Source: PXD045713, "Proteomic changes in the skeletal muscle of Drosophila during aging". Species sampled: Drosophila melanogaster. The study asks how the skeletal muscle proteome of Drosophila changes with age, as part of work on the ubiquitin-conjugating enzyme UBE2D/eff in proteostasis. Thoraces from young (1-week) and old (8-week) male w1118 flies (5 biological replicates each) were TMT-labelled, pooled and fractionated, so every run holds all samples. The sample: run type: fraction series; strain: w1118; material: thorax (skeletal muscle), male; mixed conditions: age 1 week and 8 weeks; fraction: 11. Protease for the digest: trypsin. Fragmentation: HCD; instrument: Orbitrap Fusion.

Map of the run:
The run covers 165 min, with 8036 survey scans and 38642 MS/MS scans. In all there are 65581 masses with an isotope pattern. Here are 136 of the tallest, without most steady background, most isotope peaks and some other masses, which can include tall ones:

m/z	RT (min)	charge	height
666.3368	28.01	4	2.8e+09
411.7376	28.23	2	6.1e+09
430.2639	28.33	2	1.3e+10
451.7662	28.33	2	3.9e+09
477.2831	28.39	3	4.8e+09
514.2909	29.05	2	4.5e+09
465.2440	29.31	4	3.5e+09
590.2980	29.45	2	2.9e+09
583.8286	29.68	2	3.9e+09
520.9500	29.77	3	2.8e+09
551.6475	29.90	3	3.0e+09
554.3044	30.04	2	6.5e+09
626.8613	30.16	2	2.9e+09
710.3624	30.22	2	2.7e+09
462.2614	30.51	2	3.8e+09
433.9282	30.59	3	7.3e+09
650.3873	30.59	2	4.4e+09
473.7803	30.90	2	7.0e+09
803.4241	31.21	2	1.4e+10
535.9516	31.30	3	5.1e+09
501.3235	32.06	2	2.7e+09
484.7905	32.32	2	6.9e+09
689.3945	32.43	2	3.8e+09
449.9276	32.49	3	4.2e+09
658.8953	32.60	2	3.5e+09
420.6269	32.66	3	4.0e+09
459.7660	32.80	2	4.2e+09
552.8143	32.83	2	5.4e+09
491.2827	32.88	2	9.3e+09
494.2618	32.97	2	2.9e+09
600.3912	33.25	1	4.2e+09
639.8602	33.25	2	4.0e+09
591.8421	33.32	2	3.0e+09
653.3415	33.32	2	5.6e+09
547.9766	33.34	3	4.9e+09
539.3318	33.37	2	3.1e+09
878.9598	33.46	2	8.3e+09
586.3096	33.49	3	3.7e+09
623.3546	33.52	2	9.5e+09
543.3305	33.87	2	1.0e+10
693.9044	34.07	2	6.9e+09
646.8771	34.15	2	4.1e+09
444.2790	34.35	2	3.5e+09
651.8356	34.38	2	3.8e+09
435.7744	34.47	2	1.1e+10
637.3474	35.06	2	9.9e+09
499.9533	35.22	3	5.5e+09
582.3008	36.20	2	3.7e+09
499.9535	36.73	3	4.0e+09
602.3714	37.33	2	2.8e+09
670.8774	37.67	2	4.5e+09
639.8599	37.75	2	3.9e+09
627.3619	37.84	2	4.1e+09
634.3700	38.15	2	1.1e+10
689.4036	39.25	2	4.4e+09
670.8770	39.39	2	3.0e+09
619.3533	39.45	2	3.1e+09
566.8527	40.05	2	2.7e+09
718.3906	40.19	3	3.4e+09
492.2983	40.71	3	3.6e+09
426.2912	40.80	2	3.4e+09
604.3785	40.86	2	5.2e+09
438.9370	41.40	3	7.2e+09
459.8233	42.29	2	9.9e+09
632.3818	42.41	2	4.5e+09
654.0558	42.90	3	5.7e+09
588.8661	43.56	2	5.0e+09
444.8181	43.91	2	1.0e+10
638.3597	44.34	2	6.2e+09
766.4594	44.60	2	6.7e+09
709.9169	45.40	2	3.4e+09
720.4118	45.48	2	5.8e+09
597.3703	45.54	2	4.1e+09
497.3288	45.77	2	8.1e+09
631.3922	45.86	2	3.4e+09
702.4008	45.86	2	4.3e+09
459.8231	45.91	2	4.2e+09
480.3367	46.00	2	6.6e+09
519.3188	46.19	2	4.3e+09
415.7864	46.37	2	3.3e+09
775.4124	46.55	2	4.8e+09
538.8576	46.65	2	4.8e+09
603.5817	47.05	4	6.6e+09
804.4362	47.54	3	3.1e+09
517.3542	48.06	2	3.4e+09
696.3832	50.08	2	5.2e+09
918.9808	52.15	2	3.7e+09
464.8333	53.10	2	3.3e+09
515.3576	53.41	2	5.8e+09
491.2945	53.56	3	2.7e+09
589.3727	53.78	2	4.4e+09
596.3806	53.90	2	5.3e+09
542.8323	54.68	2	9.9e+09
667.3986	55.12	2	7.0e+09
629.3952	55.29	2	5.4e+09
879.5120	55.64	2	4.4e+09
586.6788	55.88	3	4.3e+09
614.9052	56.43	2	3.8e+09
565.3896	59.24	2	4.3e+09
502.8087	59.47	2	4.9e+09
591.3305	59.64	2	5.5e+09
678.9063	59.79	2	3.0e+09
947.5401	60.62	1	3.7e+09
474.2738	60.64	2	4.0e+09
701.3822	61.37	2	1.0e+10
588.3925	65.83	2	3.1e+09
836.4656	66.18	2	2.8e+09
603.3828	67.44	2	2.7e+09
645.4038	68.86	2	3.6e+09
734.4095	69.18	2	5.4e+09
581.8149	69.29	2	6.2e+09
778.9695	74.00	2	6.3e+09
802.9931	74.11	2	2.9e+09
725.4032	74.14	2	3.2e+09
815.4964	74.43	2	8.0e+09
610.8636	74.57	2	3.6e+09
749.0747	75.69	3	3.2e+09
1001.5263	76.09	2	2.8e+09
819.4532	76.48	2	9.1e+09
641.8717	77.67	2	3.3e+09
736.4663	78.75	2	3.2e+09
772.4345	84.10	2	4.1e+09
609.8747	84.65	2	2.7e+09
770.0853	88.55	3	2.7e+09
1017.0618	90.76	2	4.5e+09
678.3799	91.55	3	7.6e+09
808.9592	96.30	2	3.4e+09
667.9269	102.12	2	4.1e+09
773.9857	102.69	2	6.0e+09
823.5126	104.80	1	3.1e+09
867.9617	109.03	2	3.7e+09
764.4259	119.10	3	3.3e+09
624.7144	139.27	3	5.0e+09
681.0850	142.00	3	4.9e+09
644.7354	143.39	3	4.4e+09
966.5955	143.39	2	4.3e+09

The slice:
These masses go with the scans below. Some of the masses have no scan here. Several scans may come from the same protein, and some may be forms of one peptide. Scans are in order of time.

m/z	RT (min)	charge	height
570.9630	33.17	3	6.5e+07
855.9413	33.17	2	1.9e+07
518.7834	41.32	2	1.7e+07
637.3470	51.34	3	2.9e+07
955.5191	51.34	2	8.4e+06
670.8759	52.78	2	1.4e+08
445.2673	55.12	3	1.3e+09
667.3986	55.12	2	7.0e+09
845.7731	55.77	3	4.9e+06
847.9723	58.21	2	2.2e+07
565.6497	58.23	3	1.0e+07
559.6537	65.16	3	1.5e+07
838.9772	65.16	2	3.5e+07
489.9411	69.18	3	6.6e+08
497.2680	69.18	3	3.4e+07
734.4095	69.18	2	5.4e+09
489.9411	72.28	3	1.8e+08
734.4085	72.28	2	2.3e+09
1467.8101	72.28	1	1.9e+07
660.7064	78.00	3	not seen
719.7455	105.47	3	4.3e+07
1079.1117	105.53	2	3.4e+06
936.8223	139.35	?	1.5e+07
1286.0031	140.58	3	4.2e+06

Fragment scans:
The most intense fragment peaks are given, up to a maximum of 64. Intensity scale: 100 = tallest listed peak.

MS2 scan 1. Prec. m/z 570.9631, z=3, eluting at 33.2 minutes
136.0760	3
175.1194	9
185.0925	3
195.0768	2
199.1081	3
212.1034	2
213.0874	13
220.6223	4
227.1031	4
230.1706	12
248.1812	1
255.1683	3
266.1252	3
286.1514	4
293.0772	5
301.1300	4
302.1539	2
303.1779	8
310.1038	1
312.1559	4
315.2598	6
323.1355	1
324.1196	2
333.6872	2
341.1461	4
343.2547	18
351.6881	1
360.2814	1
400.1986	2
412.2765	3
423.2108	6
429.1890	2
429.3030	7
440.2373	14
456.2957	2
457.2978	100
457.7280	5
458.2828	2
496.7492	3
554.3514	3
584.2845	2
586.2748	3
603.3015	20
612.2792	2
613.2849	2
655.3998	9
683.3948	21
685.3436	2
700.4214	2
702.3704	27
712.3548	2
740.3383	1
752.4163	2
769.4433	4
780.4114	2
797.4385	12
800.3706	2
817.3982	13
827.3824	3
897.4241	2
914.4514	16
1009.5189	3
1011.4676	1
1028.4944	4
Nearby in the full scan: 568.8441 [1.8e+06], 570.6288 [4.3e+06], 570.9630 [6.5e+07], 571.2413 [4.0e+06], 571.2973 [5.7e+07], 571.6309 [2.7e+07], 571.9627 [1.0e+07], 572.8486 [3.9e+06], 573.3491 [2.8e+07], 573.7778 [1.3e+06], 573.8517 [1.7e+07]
Best candidate: [+229.1629]-LNPENPDVYHQR
Estimated confidence: 99%
From: RE66761p (Tom70, Q8MT29)
Peaks accounted for: 136.0760: imm. Y, 175.1194: y(1), 185.0925: int(PD-CO), 199.1081: int(PE-CO), 212.1034: int(NP), 213.0874: int(PD), 220.6223: y(3)^2+, 227.1031: int(PE), 230.1706: whole tag, 266.1252: int(HQ), 286.1514: y(2)-NH3, 301.1300: int(YH), 302.1539: y(4)^2+, 303.1779: y(2), 312.1559: int(PDV), 315.2598: a(1), 323.1355: int(NPE-H2O), 341.1461: int(NPE), 343.2547: b(1), 351.6881: y(5)^2+, 400.1986: y(6)-H2O^2+, 423.2108: y(3)-NH3, 429.1890: int(YHQ), 429.3030: a(2), 440.2373: y(3), 457.2978: b(2), 457.7280: y(7)^2+, 554.3514: b(3), 586.2748: y(4)-NH3, 603.3015: y(4), 612.2792: int(PDVYH), 655.3998: a(4), 683.3948: b(4), 685.3436: y(5)-NH3, 702.3704: y(5), 740.3383: int(PDVYHQ), 769.4433: a(5), 780.4114: b(5)-NH3, 797.4385: b(5), 800.3706: y(6)-NH3, 817.3982: y(6), 897.4241: y(7)-NH3, 914.4514: y(7), 1009.5189: b(7), 1011.4676: y(8)-NH3, 1028.4944: y(8)

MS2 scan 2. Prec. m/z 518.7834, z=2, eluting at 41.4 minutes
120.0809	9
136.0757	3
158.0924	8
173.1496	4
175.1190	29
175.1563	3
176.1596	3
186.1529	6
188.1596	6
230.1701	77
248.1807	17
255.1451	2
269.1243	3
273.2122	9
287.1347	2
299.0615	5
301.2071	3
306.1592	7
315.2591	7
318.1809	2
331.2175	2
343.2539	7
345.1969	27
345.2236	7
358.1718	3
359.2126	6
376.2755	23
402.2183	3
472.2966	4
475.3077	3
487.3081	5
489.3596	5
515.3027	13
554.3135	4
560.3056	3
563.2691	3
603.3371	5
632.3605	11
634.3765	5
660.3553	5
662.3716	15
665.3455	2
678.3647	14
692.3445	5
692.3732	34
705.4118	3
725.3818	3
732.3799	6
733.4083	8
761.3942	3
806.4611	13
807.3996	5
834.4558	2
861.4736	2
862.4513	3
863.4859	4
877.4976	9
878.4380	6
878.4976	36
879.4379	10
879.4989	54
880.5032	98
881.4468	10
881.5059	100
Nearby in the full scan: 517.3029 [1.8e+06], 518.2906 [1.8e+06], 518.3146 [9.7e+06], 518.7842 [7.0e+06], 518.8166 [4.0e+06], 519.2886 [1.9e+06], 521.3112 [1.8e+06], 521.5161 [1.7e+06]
Best candidate: [+229.1629]-DGLFAER
Estimated confidence: 99%
From: Protoporphyrinogen oxidase (Ppox, Q9U8D0)
Peaks accounted for: 120.0809: imm. F, 158.0924: y(1)-NH3, 175.1190: y(1), 230.1701: whole tag, 287.1347: y(2)-NH3, 318.1809: y(5)^2+, 345.1969: b(1), 358.1718: y(3)-NH3, 402.2183: b(2), 487.3081: a(3), 515.3027: b(3), 634.3765: a(4), 662.3716: b(4), 692.3732: y(6), 705.4118: a(5), 733.4083: b(5), 834.4558: a(6), 862.4513: b(6)

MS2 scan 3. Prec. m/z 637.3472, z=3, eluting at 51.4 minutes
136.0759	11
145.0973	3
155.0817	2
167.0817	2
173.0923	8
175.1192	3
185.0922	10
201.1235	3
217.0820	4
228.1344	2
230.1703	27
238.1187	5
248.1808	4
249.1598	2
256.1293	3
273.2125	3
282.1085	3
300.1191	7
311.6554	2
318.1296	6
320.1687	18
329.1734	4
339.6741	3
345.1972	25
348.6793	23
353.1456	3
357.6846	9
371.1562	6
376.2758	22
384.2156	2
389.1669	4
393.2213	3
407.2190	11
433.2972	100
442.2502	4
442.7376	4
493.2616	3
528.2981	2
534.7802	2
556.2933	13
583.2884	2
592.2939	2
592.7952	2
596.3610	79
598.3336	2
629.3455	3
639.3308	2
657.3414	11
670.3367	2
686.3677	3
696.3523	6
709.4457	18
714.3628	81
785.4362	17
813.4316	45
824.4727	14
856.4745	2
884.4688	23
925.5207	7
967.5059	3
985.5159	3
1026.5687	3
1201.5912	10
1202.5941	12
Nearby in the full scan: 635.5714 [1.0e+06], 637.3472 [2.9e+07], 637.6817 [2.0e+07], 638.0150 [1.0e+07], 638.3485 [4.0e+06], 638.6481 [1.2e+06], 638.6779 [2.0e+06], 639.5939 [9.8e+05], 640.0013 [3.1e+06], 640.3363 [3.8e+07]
Best candidate: [+229.1629]-DPNTGVATTDLYGK[+229.1629]
Estimated confidence: 99%
From: Neuroendocrine convertase 2 (amon, Q9VBC7)
Peaks accounted for: 136.0759: imm. Y, 145.0973: int(AT-CO), 155.0817: int(AT-H2O), 173.0923: int(AT), 217.0820: int(TD), 228.1344: int(GVA), 230.1703: whole tag, 300.1191: int(TTD-H2O), 318.1296: int(TTD), 345.1972: b(1), 376.2758: y(1), 389.1669: int(ATTD), 433.2972: y(2), 442.2502: b(2), 528.2981: a(3), 556.2933: b(3), 596.3610: y(3), 629.3455: a(4), 639.3308: b(4)-H2O, 657.3414: b(4), 686.3677: a(5), 696.3523: b(5)-H2O, 709.4457: y(4), 714.3628: b(5), 785.4362: a(6), 813.4316: b(6), 824.4727: y(5), 856.4745: a(7), 884.4688: b(7), 925.5207: y(6), 967.5059: b(8)-H2O, 985.5159: b(8), 1026.5687: y(7), 1201.5912: b(10), 1202.5941: b(10) 13C

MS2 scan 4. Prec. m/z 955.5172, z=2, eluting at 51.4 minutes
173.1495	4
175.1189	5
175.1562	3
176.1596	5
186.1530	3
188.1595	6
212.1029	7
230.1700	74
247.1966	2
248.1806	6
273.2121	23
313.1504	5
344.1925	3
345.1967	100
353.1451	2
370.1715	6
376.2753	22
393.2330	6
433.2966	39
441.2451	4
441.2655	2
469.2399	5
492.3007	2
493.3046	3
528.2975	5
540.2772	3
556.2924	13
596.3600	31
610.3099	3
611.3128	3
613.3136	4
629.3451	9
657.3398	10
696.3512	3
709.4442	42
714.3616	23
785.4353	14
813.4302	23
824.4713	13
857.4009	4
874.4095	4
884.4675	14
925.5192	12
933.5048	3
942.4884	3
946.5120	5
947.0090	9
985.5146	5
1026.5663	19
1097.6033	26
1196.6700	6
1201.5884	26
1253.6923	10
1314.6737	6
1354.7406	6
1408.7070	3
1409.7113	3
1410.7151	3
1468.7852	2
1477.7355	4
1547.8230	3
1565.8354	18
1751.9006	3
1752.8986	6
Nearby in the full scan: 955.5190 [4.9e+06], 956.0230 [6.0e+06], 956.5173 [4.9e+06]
The same neutral mass as scan 3, at another charge and at about the same time. Recurring here: that scan's b(10), y(1), y(2), y(3), y(4), y(5), y(6) and y(7).
Best candidate: [+229.1629]-DPNTGVATTDLYGK[+229.1629]
Estimated confidence: 99%
From: Neuroendocrine convertase 2 (amon, Q9VBC7)
Peaks accounted for: 212.1029: int(PN), 230.1700: whole tag, 313.1504: int(PNT), 345.1967: b(1), 370.1715: int(PNTG), 376.2753: y(1), 433.2966: y(2), 469.2399: int(PNTGV), 528.2975: a(3), 540.2772: int(PNTGVA), 556.2924: b(3), 596.3600: y(3), 629.3451: a(4), 657.3398: b(4), 696.3512: b(5)-H2O, 709.4442: y(4), 714.3616: b(5), 785.4353: a(6), 813.4302: b(6), 824.4713: y(5), 884.4675: b(7), 925.5192: y(6), 946.5120: precursor-H2O^2+, 947.0090: precursor-NH3^2+, 985.5146: b(8), 1026.5663: y(7), 1097.6033: y(8), 1196.6700: y(9), 1201.5884: b(10), 1253.6923: y(10), 1314.6737: b(11), 1354.7406: y(11), 1468.7852: y(12), 1477.7355: b(12), 1547.8230: y(13)-H2O, 1565.8354: y(13)

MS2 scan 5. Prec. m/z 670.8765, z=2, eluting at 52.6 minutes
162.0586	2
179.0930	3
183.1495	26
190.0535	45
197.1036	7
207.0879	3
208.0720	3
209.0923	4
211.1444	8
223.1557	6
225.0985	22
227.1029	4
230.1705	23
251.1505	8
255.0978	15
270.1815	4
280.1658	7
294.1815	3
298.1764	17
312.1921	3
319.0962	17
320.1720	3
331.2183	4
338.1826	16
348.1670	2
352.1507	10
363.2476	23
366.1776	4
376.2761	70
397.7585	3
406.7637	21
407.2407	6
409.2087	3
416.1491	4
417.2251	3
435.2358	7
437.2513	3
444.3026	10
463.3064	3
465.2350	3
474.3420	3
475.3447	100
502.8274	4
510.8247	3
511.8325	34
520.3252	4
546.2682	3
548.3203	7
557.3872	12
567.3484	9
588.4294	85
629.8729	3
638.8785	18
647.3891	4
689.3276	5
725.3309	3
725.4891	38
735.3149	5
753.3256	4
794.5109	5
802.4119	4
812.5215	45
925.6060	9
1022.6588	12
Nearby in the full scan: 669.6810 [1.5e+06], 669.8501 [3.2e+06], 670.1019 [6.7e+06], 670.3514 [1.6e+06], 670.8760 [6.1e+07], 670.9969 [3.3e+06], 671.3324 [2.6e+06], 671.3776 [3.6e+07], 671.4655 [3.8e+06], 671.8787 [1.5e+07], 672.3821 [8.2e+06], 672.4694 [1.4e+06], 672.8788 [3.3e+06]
Best candidate: [+42.0106]-M[+15.9949]EPISHLVK[+229.1629]
Estimated confidence: 99%
From: CDGSH iron-sulfur domain protein (Cisd, Q9VAM6)
Peaks accounted for: 162.0586: a(1), 183.1495: int(PI-CO), 190.0535: b(1), 197.1036: int(SH-CO), 207.0879: int(SH-H2O), 209.0923: int(EP-H2O), 211.1444: int(PI), 223.1557: int(HL-CO), 225.0985: int(SH), 227.1029: int(EP), 230.1705: whole tag, 251.1505: int(HL), 255.0978: b(2)-CH4SO, 280.1658: int(PIS-H2O), 298.1764: int(PIS), 319.0962: b(2), 320.1720: int(ISH-H2O), 338.1826: int(ISH), 352.1507: b(3)-CH4SO, 363.2476: y(4)^2+, 376.2761: y(1), 397.7585: y(5)-H2O^2+, 406.7637: y(5)^2+, 416.1491: b(3), 435.2358: int(PISH), 437.2513: int(SHLV), 463.3064: y(6)^2+, 465.2350: b(4)-CH4SO, 475.3447: y(2), 502.8274: y(7)-H2O^2+, 511.8325: y(7)^2+, 548.3203: int(PISHL), 567.3484: y(8)-H2O^2+, 588.4294: y(3), 638.8785: precursor-CH4SO^2+, 647.3891: int(PISHLV), 689.3276: b(6)-CH4SO, 725.3309: a(6), 725.4891: y(4), 735.3149: b(6)-H2O, 753.3256: b(6), 794.5109: y(5)-H2O, 802.4119: b(7)-CH4SO, 812.5215: y(5), 925.6060: y(6), 1022.6588: y(7)

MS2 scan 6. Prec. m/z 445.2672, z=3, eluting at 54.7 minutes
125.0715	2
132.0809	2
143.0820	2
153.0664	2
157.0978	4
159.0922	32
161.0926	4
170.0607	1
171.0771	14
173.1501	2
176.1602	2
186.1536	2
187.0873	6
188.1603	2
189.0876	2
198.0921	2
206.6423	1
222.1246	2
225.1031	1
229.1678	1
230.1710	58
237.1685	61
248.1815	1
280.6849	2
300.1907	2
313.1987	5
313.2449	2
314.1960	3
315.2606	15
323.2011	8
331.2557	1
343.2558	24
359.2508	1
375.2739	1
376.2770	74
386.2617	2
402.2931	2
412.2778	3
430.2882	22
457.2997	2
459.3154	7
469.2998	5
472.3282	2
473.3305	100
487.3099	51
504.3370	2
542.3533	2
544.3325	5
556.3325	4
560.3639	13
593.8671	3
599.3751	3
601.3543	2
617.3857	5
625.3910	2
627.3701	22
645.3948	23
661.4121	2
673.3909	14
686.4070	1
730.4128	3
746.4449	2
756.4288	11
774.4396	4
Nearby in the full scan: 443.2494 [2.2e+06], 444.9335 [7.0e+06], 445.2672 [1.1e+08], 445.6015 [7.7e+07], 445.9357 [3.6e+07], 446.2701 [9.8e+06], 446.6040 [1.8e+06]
Best candidate: [+229.1629]-ISGWTSPK[+229.1629]
Estimated confidence: 99%
From: Aconitate hydratase, mitochondrial (mAcon1, Q9VIE8)
Peaks accounted for: 159.0922: imm. W, 161.0926: int(TS-CO), 171.0771: int(TS-H2O), 189.0876: int(TS), 230.1710: whole tag, 237.1685: y(2)^2+, 280.6849: y(3)^2+, 315.2606: a(1), 343.2558: b(1), 359.2508: y(1)-NH3, 376.2770: y(1), 402.2931: a(2), 412.2778: b(2)-H2O, 430.2882: b(2), 459.3154: a(3), 469.2998: b(3)-H2O, 473.3305: y(2), 487.3099: b(3), 542.3533: y(3)-H2O, 560.3639: y(3), 645.3948: a(4), 661.4121: y(4), 673.3909: b(4), 746.4449: a(5), 756.4288: b(5)-H2O, 774.4396: b(5)

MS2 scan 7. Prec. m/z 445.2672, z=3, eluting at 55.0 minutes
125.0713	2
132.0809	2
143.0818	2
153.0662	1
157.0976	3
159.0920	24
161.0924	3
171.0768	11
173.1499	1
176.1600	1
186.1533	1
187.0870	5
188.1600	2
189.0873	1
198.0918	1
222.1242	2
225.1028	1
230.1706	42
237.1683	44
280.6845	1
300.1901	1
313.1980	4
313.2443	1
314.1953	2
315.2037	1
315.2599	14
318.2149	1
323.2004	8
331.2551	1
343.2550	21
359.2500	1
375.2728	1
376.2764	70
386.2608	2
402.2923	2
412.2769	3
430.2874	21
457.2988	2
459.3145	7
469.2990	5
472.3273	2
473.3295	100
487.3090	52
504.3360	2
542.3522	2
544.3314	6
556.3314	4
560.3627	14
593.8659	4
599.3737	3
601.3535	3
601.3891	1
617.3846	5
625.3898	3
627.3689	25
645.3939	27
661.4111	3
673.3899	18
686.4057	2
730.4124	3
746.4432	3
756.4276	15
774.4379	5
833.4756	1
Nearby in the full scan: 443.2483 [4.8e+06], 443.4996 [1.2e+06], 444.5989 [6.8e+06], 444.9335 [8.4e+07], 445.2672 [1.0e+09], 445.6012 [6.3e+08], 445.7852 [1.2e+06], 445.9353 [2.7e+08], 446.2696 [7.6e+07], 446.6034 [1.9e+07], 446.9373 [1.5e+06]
Same precursor as scan 6 and at about the same time. Shared peaks include scan 6's b(4), b(5), y(1), y(2), y(2)^2+, y(3), y(3)^2+ and y(4).
Best candidate: [+229.1629]-ISGWTSPK[+229.1629]
Estimated confidence: 99%
From: Aconitate hydratase, mitochondrial (mAcon1, Q9VIE8)
Peaks accounted for: 159.0920: imm. W, 161.0924: int(TS-CO), 171.0768: int(TS-H2O), 189.0873: int(TS), 230.1706: whole tag, 237.1683: y(2)^2+, 280.6845: y(3)^2+, 315.2599: a(1), 343.2550: b(1), 359.2500: y(1)-NH3, 376.2764: y(1), 402.2923: a(2), 412.2769: b(2)-H2O, 430.2874: b(2), 459.3145: a(3), 469.2990: b(3)-H2O, 473.3295: y(2), 487.3090: b(3), 542.3522: y(3)-H2O, 560.3627: y(3), 645.3939: a(4), 661.4111: y(4), 673.3899: b(4), 746.4432: a(5), 756.4276: b(5)-H2O, 774.4379: b(5)

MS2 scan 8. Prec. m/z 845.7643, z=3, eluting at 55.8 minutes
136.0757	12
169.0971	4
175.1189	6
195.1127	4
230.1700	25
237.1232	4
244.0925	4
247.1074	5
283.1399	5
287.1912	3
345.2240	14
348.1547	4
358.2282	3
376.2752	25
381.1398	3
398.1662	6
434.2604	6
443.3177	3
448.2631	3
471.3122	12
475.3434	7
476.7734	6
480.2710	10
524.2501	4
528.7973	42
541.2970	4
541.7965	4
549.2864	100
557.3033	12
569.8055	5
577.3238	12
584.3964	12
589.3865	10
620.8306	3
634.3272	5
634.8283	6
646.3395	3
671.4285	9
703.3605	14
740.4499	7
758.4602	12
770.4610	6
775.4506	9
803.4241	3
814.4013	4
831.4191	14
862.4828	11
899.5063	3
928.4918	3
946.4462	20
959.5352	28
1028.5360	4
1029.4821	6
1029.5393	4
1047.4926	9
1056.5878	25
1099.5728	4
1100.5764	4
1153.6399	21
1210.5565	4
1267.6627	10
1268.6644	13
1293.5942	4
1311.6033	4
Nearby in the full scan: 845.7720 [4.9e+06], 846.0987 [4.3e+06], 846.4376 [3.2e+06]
Best candidate: [+229.1629]-GFDPGQDTYTAPPPSGENVK[+229.1629]
Estimated confidence: 99%
From: Aconitate hydratase, mitochondrial (mAcon1, Q9VIE8)
Peaks accounted for: 136.0757: imm. Y, 169.0971: int(AP), 195.1127: int(PP), 230.1700: whole tag, 244.0925: int(QD), 283.1399: int(PGQ), 287.1912: b(1), 376.2752: y(1), 398.1662: int(DPGQ), 434.2604: b(2), 475.3434: y(2), 480.2710: y(7)^2+, 528.7973: y(8)^2+, 549.2864: b(3), 577.3238: y(9)^2+, 589.3865: y(3), 646.3395: b(4), 703.3605: b(5), 775.4506: y(5), 803.4241: a(6), 831.4191: b(6), 862.4828: y(6), 946.4462: b(7), 959.5352: y(7), 1029.4821: b(8)-H2O, 1047.4926: b(8), 1056.5878: y(8), 1153.6399: y(9), 1210.5565: b(9), 1293.5942: b(10)-H2O, 1311.6033: b(10)
Probable second peptide in the scan: [+229.1629]-AGLISSHGEGEPAATIQEPDLGR/3 at m/z 845.44, with 175.1189: y(1), 345.2240: y(3), 358.2282: b(2), 471.3122: b(3), 557.3033: y(5), 584.3964: b(4), 671.4285: b(5), 758.4602: b(6), 814.4013: y(7), 1028.5360: y(9), 1099.5728: y(10), 1267.6627: y(12)

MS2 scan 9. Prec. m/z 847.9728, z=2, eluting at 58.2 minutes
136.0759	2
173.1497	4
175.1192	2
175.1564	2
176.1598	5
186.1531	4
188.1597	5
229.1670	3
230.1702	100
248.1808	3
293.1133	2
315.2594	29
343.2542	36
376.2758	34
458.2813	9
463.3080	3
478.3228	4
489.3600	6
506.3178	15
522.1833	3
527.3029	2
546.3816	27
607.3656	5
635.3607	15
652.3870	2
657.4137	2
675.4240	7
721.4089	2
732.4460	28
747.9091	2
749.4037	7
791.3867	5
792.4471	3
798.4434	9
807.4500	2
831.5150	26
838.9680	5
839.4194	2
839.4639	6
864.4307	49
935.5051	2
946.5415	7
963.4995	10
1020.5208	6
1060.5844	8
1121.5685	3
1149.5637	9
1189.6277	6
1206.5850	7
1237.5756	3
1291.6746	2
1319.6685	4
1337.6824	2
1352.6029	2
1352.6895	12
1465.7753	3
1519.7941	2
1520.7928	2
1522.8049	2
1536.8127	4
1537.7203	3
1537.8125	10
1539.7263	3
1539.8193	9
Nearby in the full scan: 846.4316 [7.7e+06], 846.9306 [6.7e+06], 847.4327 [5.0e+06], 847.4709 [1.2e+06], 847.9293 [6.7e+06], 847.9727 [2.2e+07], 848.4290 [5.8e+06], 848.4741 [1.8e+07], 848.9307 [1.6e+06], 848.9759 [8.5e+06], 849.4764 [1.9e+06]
Best candidate: [+229.1629]-IYENDVGEGLK[+229.1629]
Estimated confidence: 99%
From: Uncharacterized protein, isoform B (Abhd18, Q8IQI5)
Peaks accounted for: 136.0759: imm. Y, 230.1702: whole tag, 293.1133: int(YE), 315.2594: a(1), 343.2542: b(1), 376.2758: y(1), 478.3228: a(2), 489.3600: y(2), 506.3178: b(2), 522.1833: int(YEND), 546.3816: y(3), 607.3656: a(3), 635.3607: b(3), 657.4137: y(4)-H2O, 675.4240: y(4), 721.4089: a(4), 732.4460: y(5), 749.4037: b(4), 831.5150: y(6), 838.9680: precursor-H2O^2+, 839.4639: precursor-NH3^2+, 864.4307: b(5), 935.5051: a(6), 946.5415: y(7), 963.4995: b(6), 1020.5208: b(7), 1060.5844: y(8), 1121.5685: a(8), 1149.5637: b(8), 1189.6277: y(9), 1206.5850: b(9), 1291.6746: a(10), 1319.6685: b(10), 1352.6895: y(10)

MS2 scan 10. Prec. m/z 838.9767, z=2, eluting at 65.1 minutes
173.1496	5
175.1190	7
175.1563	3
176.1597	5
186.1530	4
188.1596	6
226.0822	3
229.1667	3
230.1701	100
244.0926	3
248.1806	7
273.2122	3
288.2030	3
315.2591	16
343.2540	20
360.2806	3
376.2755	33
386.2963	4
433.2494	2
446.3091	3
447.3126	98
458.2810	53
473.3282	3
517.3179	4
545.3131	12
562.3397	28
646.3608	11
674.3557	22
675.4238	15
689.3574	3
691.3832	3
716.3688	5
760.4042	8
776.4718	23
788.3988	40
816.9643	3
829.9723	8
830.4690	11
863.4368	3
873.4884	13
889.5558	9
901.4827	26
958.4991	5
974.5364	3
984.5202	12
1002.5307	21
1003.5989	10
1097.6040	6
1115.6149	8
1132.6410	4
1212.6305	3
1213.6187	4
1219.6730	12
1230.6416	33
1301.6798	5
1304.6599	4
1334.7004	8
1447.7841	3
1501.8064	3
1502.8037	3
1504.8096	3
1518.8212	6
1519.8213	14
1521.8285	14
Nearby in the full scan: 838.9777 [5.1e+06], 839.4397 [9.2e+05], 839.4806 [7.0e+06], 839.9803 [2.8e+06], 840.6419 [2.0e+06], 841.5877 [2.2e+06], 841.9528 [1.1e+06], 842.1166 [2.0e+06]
Best candidate: [+229.1629]-LDSENLTIDAK[+229.1629]
Estimated confidence: 99%
From: Uncharacterized protein, isoform B (Abhd18, Q8IQI5)
Peaks accounted for: 226.0822: int(EN-H2O), 230.1701: whole tag, 244.0926: int(EN), 315.2591: a(1), 343.2540: b(1), 376.2755: y(1), 447.3126: y(2), 458.2810: b(2), 517.3179: a(3), 545.3131: b(3), 562.3397: y(3), 646.3608: a(4), 674.3557: b(4), 675.4238: y(4), 760.4042: a(5), 776.4718: y(5), 788.3988: b(5), 829.9723: precursor-H2O^2+, 830.4690: precursor-NH3^2+, 873.4884: a(6), 889.5558: y(6), 901.4827: b(6), 974.5364: a(7), 984.5202: b(7)-H2O, 1002.5307: b(7), 1003.5989: y(7), 1097.6040: b(8)-H2O, 1115.6149: b(8), 1132.6410: y(8), 1212.6305: b(9)-H2O, 1213.6187: b(9)-NH3, 1219.6730: y(9), 1230.6416: b(9), 1301.6798: b(10), 1334.7004: y(10)

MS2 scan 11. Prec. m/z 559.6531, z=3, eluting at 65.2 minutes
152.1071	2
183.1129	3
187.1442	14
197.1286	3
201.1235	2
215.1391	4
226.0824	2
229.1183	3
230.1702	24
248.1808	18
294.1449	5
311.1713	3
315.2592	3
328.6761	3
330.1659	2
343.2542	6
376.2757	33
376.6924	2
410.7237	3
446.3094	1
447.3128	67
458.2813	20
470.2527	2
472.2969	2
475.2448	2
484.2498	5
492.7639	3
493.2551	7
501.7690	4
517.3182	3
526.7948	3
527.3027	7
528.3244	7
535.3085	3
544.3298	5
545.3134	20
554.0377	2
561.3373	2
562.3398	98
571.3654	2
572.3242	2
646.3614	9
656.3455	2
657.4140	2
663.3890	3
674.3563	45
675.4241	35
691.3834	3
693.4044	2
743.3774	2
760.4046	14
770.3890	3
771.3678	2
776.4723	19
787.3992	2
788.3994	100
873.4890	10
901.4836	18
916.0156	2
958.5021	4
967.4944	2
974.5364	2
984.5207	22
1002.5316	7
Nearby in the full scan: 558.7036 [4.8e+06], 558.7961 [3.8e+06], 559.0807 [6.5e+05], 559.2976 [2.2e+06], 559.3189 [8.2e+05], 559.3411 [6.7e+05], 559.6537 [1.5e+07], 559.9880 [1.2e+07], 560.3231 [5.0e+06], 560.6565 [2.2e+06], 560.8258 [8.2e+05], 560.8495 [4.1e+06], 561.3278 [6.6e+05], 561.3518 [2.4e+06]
Same neutral mass as scan 10, at another charge and at about the same time. Shared peaks include that scan's b(5), b(6), b(7), y(1), y(2), y(3), y(4) and y(5).
Best candidate: [+229.1629]-LDSENLTIDAK[+229.1629]
Estimated confidence: 99%
From: Uncharacterized protein, isoform B (Abhd18, Q8IQI5)
Peaks accounted for: 187.1442: int(LT-CO), 197.1286: int(LT-H2O), 201.1235: int(ID-CO), 215.1391: int(LT), 229.1183: int(ID), 230.1702: whole tag, 315.2592: a(1), 330.1659: int(TID), 343.2542: b(1), 376.2757: y(1), 447.3128: y(2), 458.2813: b(2), 517.3182: a(3), 527.3027: b(3)-H2O, 544.3298: y(3)-H2O, 545.3134: b(3), 562.3398: y(3), 646.3614: a(4), 656.3455: b(4)-H2O, 657.4140: y(4)-H2O, 674.3563: b(4), 675.4241: y(4), 760.4046: a(5), 770.3890: b(5)-H2O, 771.3678: b(5)-NH3, 776.4723: y(5), 788.3994: b(5), 873.4890: a(6), 901.4836: b(6), 974.5364: a(7), 984.5207: b(7)-H2O, 1002.5316: b(7)

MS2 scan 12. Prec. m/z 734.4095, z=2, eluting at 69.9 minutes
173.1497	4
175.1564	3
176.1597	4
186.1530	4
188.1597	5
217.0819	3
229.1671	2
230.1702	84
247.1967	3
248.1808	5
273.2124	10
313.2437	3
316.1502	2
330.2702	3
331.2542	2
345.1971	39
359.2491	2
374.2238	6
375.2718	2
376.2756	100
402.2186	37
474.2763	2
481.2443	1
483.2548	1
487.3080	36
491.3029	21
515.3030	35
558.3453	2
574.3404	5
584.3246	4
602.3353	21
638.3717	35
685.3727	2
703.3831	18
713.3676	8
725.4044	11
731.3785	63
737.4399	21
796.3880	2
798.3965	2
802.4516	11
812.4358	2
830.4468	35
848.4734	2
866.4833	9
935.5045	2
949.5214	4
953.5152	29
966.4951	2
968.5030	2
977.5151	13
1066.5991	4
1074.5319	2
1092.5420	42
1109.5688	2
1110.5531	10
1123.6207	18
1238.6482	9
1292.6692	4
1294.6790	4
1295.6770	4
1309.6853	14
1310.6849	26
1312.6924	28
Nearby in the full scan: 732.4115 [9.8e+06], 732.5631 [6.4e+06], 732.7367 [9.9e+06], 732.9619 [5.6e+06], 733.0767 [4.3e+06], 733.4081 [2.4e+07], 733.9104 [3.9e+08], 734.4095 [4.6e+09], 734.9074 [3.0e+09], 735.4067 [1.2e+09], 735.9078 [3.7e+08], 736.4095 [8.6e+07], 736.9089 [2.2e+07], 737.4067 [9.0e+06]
Best candidate: [+229.1629]-DGISEVFDK[+229.1629]
Estimated confidence: 99%
From: Aconitate hydratase, mitochondrial (mAcon1, Q9VIE8)
Peaks accounted for: 217.0819: int(SE), 230.1702: whole tag, 316.1502: int(SEV), 345.1971: b(1), 359.2491: y(1)-NH3, 374.2238: a(2), 376.2756: y(1), 402.2186: b(2), 474.2763: y(2)-NH3, 487.3080: a(3), 491.3029: y(2), 515.3030: b(3), 574.3404: a(4), 584.3246: b(4)-H2O, 602.3353: b(4), 638.3717: y(3), 703.3831: a(5), 713.3676: b(5)-H2O, 725.4044: precursor-H2O^2+, 731.3785: b(5), 737.4399: y(4), 802.4516: a(6), 812.4358: b(6)-H2O, 830.4468: b(6), 848.4734: y(5)-H2O, 866.4833: y(5), 935.5045: y(6)-H2O, 949.5214: a(7), 953.5152: y(6), 977.5151: b(7), 1066.5991: y(7), 1074.5319: b(8)-H2O, 1092.5420: b(8), 1123.6207: y(8)

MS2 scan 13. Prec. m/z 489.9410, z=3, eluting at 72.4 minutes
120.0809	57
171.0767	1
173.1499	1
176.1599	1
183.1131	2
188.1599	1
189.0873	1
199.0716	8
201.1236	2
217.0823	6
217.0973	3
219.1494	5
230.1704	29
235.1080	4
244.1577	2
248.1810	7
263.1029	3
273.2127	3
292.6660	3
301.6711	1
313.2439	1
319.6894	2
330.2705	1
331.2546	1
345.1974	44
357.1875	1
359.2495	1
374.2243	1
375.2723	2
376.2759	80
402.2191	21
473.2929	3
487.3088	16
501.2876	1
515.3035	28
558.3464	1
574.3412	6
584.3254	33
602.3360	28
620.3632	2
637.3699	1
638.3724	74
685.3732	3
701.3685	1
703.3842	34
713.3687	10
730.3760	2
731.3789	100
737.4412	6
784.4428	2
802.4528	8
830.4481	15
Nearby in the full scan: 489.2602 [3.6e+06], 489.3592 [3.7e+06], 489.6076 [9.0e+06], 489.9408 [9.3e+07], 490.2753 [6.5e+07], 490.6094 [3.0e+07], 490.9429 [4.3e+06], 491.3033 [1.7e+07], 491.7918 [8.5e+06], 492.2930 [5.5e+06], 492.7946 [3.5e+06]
The same neutral mass as scan 12, at another charge, but 3 min later. Shared peaks include scan 12's b(2), b(3), b(4), b(5), b(6), y(1), y(3) and y(4).
Best candidate: [+229.1629]-DGISEVFDK[+229.1629]
Estimated confidence: 99%
From: Aconitate hydratase, mitochondrial (mAcon1, Q9VIE8)
Peaks accounted for: 120.0809: imm. F, 183.1131: int(IS-H2O), 189.0873: int(SE-CO), 199.0716: int(SE-H2O), 201.1236: int(IS), 217.0823: int(SE), 230.1704: whole tag, 235.1080: int(FD-CO), 263.1029: int(FD), 319.6894: y(3)^2+, 345.1974: b(1), 359.2495: y(1)-NH3, 374.2243: a(2), 376.2759: y(1), 402.2191: b(2), 473.2929: y(2)-H2O, 487.3088: a(3), 515.3035: b(3), 574.3412: a(4), 584.3254: b(4)-H2O, 602.3360: b(4), 620.3632: y(3)-H2O, 638.3724: y(3), 703.3842: a(5), 713.3687: b(5)-H2O, 731.3789: b(5), 737.4412: y(4), 802.4528: a(6), 830.4481: b(6)

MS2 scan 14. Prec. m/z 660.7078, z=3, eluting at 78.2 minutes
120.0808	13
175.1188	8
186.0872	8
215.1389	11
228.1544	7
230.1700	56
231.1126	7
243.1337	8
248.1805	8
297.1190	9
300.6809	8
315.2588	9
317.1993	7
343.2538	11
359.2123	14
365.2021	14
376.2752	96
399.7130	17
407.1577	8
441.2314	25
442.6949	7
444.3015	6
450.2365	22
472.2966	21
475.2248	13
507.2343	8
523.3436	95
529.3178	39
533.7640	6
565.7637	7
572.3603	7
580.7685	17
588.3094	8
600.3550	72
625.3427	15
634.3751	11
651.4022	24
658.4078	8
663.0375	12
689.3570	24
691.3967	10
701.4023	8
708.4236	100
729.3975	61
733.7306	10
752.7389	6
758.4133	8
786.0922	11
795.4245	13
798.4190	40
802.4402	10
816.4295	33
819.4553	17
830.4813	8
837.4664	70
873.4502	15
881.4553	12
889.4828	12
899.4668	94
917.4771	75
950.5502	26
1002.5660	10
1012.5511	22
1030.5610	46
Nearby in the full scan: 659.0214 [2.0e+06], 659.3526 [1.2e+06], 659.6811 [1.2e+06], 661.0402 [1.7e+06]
Best candidate: [+229.1629]-EIGAESTLIEGQFK[+229.1629]
Estimated confidence: 99%
From: Uncharacterized protein, isoform B (Abhd18, Q8IQI5)
Peaks accounted for: 120.0808: imm. F, 186.0872: int(GQ), 215.1389: int(TL), 230.1700: whole tag, 243.1337: int(IE), 359.2123: b(1), 376.2752: y(1), 444.3015: a(2), 472.2966: b(2), 523.3436: y(2), 529.3178: b(3), 572.3603: a(4), 600.3550: b(4), 634.3751: y(3)-NH3, 651.4022: y(3), 691.3967: y(4)-NH3, 701.4023: a(5), 708.4236: y(4), 729.3975: b(5), 798.4190: b(6)-H2O, 802.4402: y(13)-H2O^2+, 816.4295: b(6), 819.4553: y(5)-H2O, 837.4664: y(5), 889.4828: a(7), 899.4668: b(7)-H2O, 917.4771: b(7), 950.5502: y(6), 1002.5660: a(8), 1012.5511: b(8)-H2O, 1030.5610: b(8)

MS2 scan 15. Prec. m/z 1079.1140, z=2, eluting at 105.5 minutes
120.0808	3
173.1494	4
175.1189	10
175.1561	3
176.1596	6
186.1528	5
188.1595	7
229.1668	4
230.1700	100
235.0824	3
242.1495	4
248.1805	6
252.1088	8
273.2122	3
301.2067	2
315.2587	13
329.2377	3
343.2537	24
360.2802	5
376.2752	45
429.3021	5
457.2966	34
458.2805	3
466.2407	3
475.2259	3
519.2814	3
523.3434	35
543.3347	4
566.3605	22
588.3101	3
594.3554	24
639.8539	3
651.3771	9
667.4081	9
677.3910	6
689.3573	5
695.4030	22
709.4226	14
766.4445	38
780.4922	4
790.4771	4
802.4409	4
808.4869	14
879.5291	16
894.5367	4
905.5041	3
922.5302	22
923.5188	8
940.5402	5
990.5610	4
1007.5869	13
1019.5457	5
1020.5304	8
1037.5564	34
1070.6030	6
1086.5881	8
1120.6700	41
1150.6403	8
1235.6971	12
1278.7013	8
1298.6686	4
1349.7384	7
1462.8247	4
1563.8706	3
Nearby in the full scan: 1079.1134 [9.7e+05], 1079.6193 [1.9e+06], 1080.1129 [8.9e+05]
Best candidate: [+229.1629]-LNHTLNDLQIGWFK[+229.1629]
Estimated confidence: 99%
From: Aconitate hydratase, mitochondrial (mAcon1, Q9VIE8)
Peaks accounted for: 120.0808: imm. F, 230.1700: whole tag, 242.1495: int(LQ), 252.1088: int(NH), 315.2587: a(1), 343.2537: b(1), 376.2752: y(1), 429.3021: a(2), 457.2966: b(2), 466.2407: int(NHTL), 519.2814: b(7)^2+, 523.3434: y(2), 566.3605: a(3), 594.3554: b(3), 639.8539: b(9)^2+, 667.4081: a(4), 677.3910: b(4)-H2O, 695.4030: b(4), 709.4226: y(3), 766.4445: y(4), 780.4922: a(5), 790.4771: b(5)-H2O, 808.4869: b(5), 879.5291: y(5), 894.5367: a(6), 905.5041: b(6)-NH3, 922.5302: b(6), 990.5610: y(6)-NH3, 1007.5869: y(6), 1019.5457: b(7)-H2O, 1020.5304: b(7)-NH3, 1037.5564: b(7), 1070.6030: precursor-NH3^2+, 1120.6700: y(7), 1150.6403: b(8), 1235.6971: y(8), 1278.7013: b(9), 1349.7384: y(9), 1462.8247: y(10), 1563.8706: y(11)

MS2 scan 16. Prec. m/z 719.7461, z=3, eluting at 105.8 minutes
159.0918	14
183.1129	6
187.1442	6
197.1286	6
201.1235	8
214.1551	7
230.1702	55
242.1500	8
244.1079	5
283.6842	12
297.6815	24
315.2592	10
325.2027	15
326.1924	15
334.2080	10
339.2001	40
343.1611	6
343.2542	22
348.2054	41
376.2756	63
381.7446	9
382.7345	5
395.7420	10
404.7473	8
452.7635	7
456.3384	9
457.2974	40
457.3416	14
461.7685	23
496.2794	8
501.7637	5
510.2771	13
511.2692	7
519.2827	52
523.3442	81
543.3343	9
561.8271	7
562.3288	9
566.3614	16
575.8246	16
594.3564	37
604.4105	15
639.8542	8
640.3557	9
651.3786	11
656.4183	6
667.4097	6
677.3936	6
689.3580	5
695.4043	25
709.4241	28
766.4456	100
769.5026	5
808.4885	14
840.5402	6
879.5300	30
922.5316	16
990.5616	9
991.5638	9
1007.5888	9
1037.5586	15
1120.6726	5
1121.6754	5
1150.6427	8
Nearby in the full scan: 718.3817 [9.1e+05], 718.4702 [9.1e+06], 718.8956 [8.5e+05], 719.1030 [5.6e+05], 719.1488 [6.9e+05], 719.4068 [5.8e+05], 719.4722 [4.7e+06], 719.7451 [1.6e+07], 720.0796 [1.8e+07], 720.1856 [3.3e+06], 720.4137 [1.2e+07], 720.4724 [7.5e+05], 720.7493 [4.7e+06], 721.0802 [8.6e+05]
The same neutral mass as scan 15, in a different charge state and at about the same time. The peaks in common include scan 15's b(9)^2+, y(1), y(2), y(3), y(4), y(5), y(6) and y(7).
Best candidate: [+229.1629]-LNHTLNDLQIGWFK[+229.1629]
Estimated confidence: 99%
From: Aconitate hydratase, mitochondrial (mAcon1, Q9VIE8)
Peaks accounted for: 159.0918: imm. W, 214.1551: int(LQ-CO), 230.1702: whole tag, 242.1500: int(LQ), 244.1079: int(GW), 297.6815: b(3)^2+, 315.2592: a(1), 339.2001: b(4)-H2O^2+, 343.1611: int(LND), 343.2542: b(1), 348.2054: b(4)^2+, 376.2756: y(1), 395.7420: b(5)-H2O^2+, 404.7473: b(5)^2+, 452.7635: b(6)-H2O^2+, 457.2974: b(2), 461.7685: b(6)^2+, 510.2771: b(7)-H2O^2+, 519.2827: b(7)^2+, 523.3442: y(2), 566.3614: a(3), 575.8246: b(8)^2+, 594.3564: b(3), 639.8542: b(9)^2+, 640.3557: b(9)^2+ 13C, 667.4097: a(4), 677.3936: b(4)-H2O, 695.4043: b(4), 709.4241: y(3), 766.4456: y(4), 808.4885: b(5), 879.5300: y(5), 922.5316: b(6), 990.5616: y(6)-NH3, 991.5638: y(6)-NH3 13C, 1007.5888: y(6), 1037.5586: b(7), 1120.6726: y(7), 1121.6754: y(7) 13C, 1150.6427: b(8)

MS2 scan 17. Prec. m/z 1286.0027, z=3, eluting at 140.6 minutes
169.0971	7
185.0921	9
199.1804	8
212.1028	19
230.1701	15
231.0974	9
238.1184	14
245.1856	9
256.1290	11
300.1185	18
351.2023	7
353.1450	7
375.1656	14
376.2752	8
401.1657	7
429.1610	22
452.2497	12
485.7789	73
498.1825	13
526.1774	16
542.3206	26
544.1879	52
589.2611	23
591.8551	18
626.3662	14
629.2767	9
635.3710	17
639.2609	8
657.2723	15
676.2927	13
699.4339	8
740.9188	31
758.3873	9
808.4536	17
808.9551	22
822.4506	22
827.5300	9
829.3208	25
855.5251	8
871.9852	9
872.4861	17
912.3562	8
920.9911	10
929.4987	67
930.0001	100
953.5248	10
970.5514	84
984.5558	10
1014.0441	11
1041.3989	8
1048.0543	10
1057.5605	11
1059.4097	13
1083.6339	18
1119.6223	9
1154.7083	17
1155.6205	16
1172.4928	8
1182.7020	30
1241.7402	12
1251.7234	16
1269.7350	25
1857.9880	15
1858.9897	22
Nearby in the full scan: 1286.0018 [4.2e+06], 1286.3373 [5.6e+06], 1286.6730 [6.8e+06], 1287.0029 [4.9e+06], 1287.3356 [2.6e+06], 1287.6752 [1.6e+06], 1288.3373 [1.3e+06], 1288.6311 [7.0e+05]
Best candidate: [+229.1629]-RELAGVDLVSPNYVDPASITLPSDEDLGDTEIII
Estimated confidence: 90%
From: NADH dehydrogenase [ubiquinone] 1 beta subcomplex subunit 11, mitochondrial (NP15.6, Q9V3L7)
Peaks accounted for: 169.0971: int(PA), 185.0921: int(SP), 212.1028: int(PN), 230.1701: whole tag, 231.0974: int(TE), 238.1184: int(PAS-H2O), 245.1856: y(2), 256.1290: int(PAS), 300.1185: int(PSD), 375.1656: int(PNY), 401.1657: int(DLGD), 429.1610: int(PSDE), 485.7789: b(7)^2+, 542.3206: b(8)^2+, 544.1879: int(PSDED), 589.2611: int(PNYVD), 591.8551: b(9)^2+, 626.3662: b(10)-H2O^2+, 635.3710: b(10)^2+, 657.2723: int(PSDEDL), 699.4339: b(4), 740.9188: b(12)^2+, 822.4506: b(13)^2+, 827.5300: a(6), 855.5251: b(6), 871.9852: b(14)^2+, 872.4861: b(14)^2+ 13C, 920.9911: b(15)-NH3^2+, 929.4987: b(15)^2+, 930.0001: b(15)^2+ 13C, 953.5248: b(7)-NH3, 970.5514: b(7), 1048.0543: b(18)-H2O^2+, 1083.6339: b(8), 1154.7083: a(9), 1155.6205: b(20)-NH3^2+, 1182.7020: b(9), 1241.7402: a(10), 1251.7234: b(10)-H2O, 1269.7350: b(10), 1857.9880: b(15), 1858.9897: b(15) 13C

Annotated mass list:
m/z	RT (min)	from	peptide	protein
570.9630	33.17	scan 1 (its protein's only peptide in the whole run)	[+229.1629]-LNPENPDVYHQR	Tom70 (rests on one peptide)
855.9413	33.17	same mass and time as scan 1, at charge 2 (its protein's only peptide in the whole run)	[+229.1629]-LNPENPDVYHQR	Tom70 (rests on one peptide)
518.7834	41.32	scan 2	[+229.1629]-DGLFAER	Ppox
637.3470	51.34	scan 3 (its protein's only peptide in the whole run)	[+229.1629]-DPNTGVATTDLYGK[+229.1629]	amon (rests on one peptide)
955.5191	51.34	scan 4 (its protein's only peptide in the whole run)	[+229.1629]-DPNTGVATTDLYGK[+229.1629]	amon (rests on one peptide)
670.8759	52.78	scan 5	[+42.0106]-M[+15.9949]EPISHLVK[+229.1629]	Cisd
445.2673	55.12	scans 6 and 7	[+229.1629]-ISGWTSPK[+229.1629]	mAcon1
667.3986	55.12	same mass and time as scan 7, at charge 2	[+229.1629]-ISGWTSPK[+229.1629]	mAcon1
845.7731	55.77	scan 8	[+229.1629]-GFDPGQDTYTAPPPSGENVK[+229.1629]	mAcon1
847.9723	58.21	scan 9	[+229.1629]-IYENDVGEGLK[+229.1629]	Abhd18
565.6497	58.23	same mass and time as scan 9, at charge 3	[+229.1629]-IYENDVGEGLK[+229.1629]	Abhd18
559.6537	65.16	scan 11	[+229.1629]-LDSENLTIDAK[+229.1629]	Abhd18
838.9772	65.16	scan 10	[+229.1629]-LDSENLTIDAK[+229.1629]	Abhd18
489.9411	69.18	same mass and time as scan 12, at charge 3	[+229.1629]-DGISEVFDK[+229.1629]	mAcon1
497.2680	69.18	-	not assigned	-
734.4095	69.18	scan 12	[+229.1629]-DGISEVFDK[+229.1629]	mAcon1
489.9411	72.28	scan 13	[+229.1629]-DGISEVFDK[+229.1629]	mAcon1
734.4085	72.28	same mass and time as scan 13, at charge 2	[+229.1629]-DGISEVFDK[+229.1629]	mAcon1
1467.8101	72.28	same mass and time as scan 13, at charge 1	[+229.1629]-DGISEVFDK[+229.1629]	mAcon1
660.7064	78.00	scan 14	[+229.1629]-EIGAESTLIEGQFK[+229.1629]	Abhd18
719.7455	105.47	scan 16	[+229.1629]-LNHTLNDLQIGWFK[+229.1629]	mAcon1
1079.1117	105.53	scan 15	[+229.1629]-LNHTLNDLQIGWFK[+229.1629]	mAcon1
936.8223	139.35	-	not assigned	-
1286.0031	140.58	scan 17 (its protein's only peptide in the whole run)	[+229.1629]-RELAGVDLVSPNYVDPASITLPSDEDLGDTEIII	NP15.6 (rests on one peptide)

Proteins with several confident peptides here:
- Scans 6, 7, 8, 12, 13, 15 and 16: 4 peptides of Aconitate hydratase, mitochondrial (mAcon1, Q9VIE8). These scans cover residues 245-252, 438-446, 544-563 and 761-774 of its 787 residues.
- Scans 9, 10, 11 and 14: 3 peptides of Uncharacterized protein, isoform B (Abhd18, Q8IQI5). These scans cover residues 60-73, 334-344 and 483-493 of its 510 residues.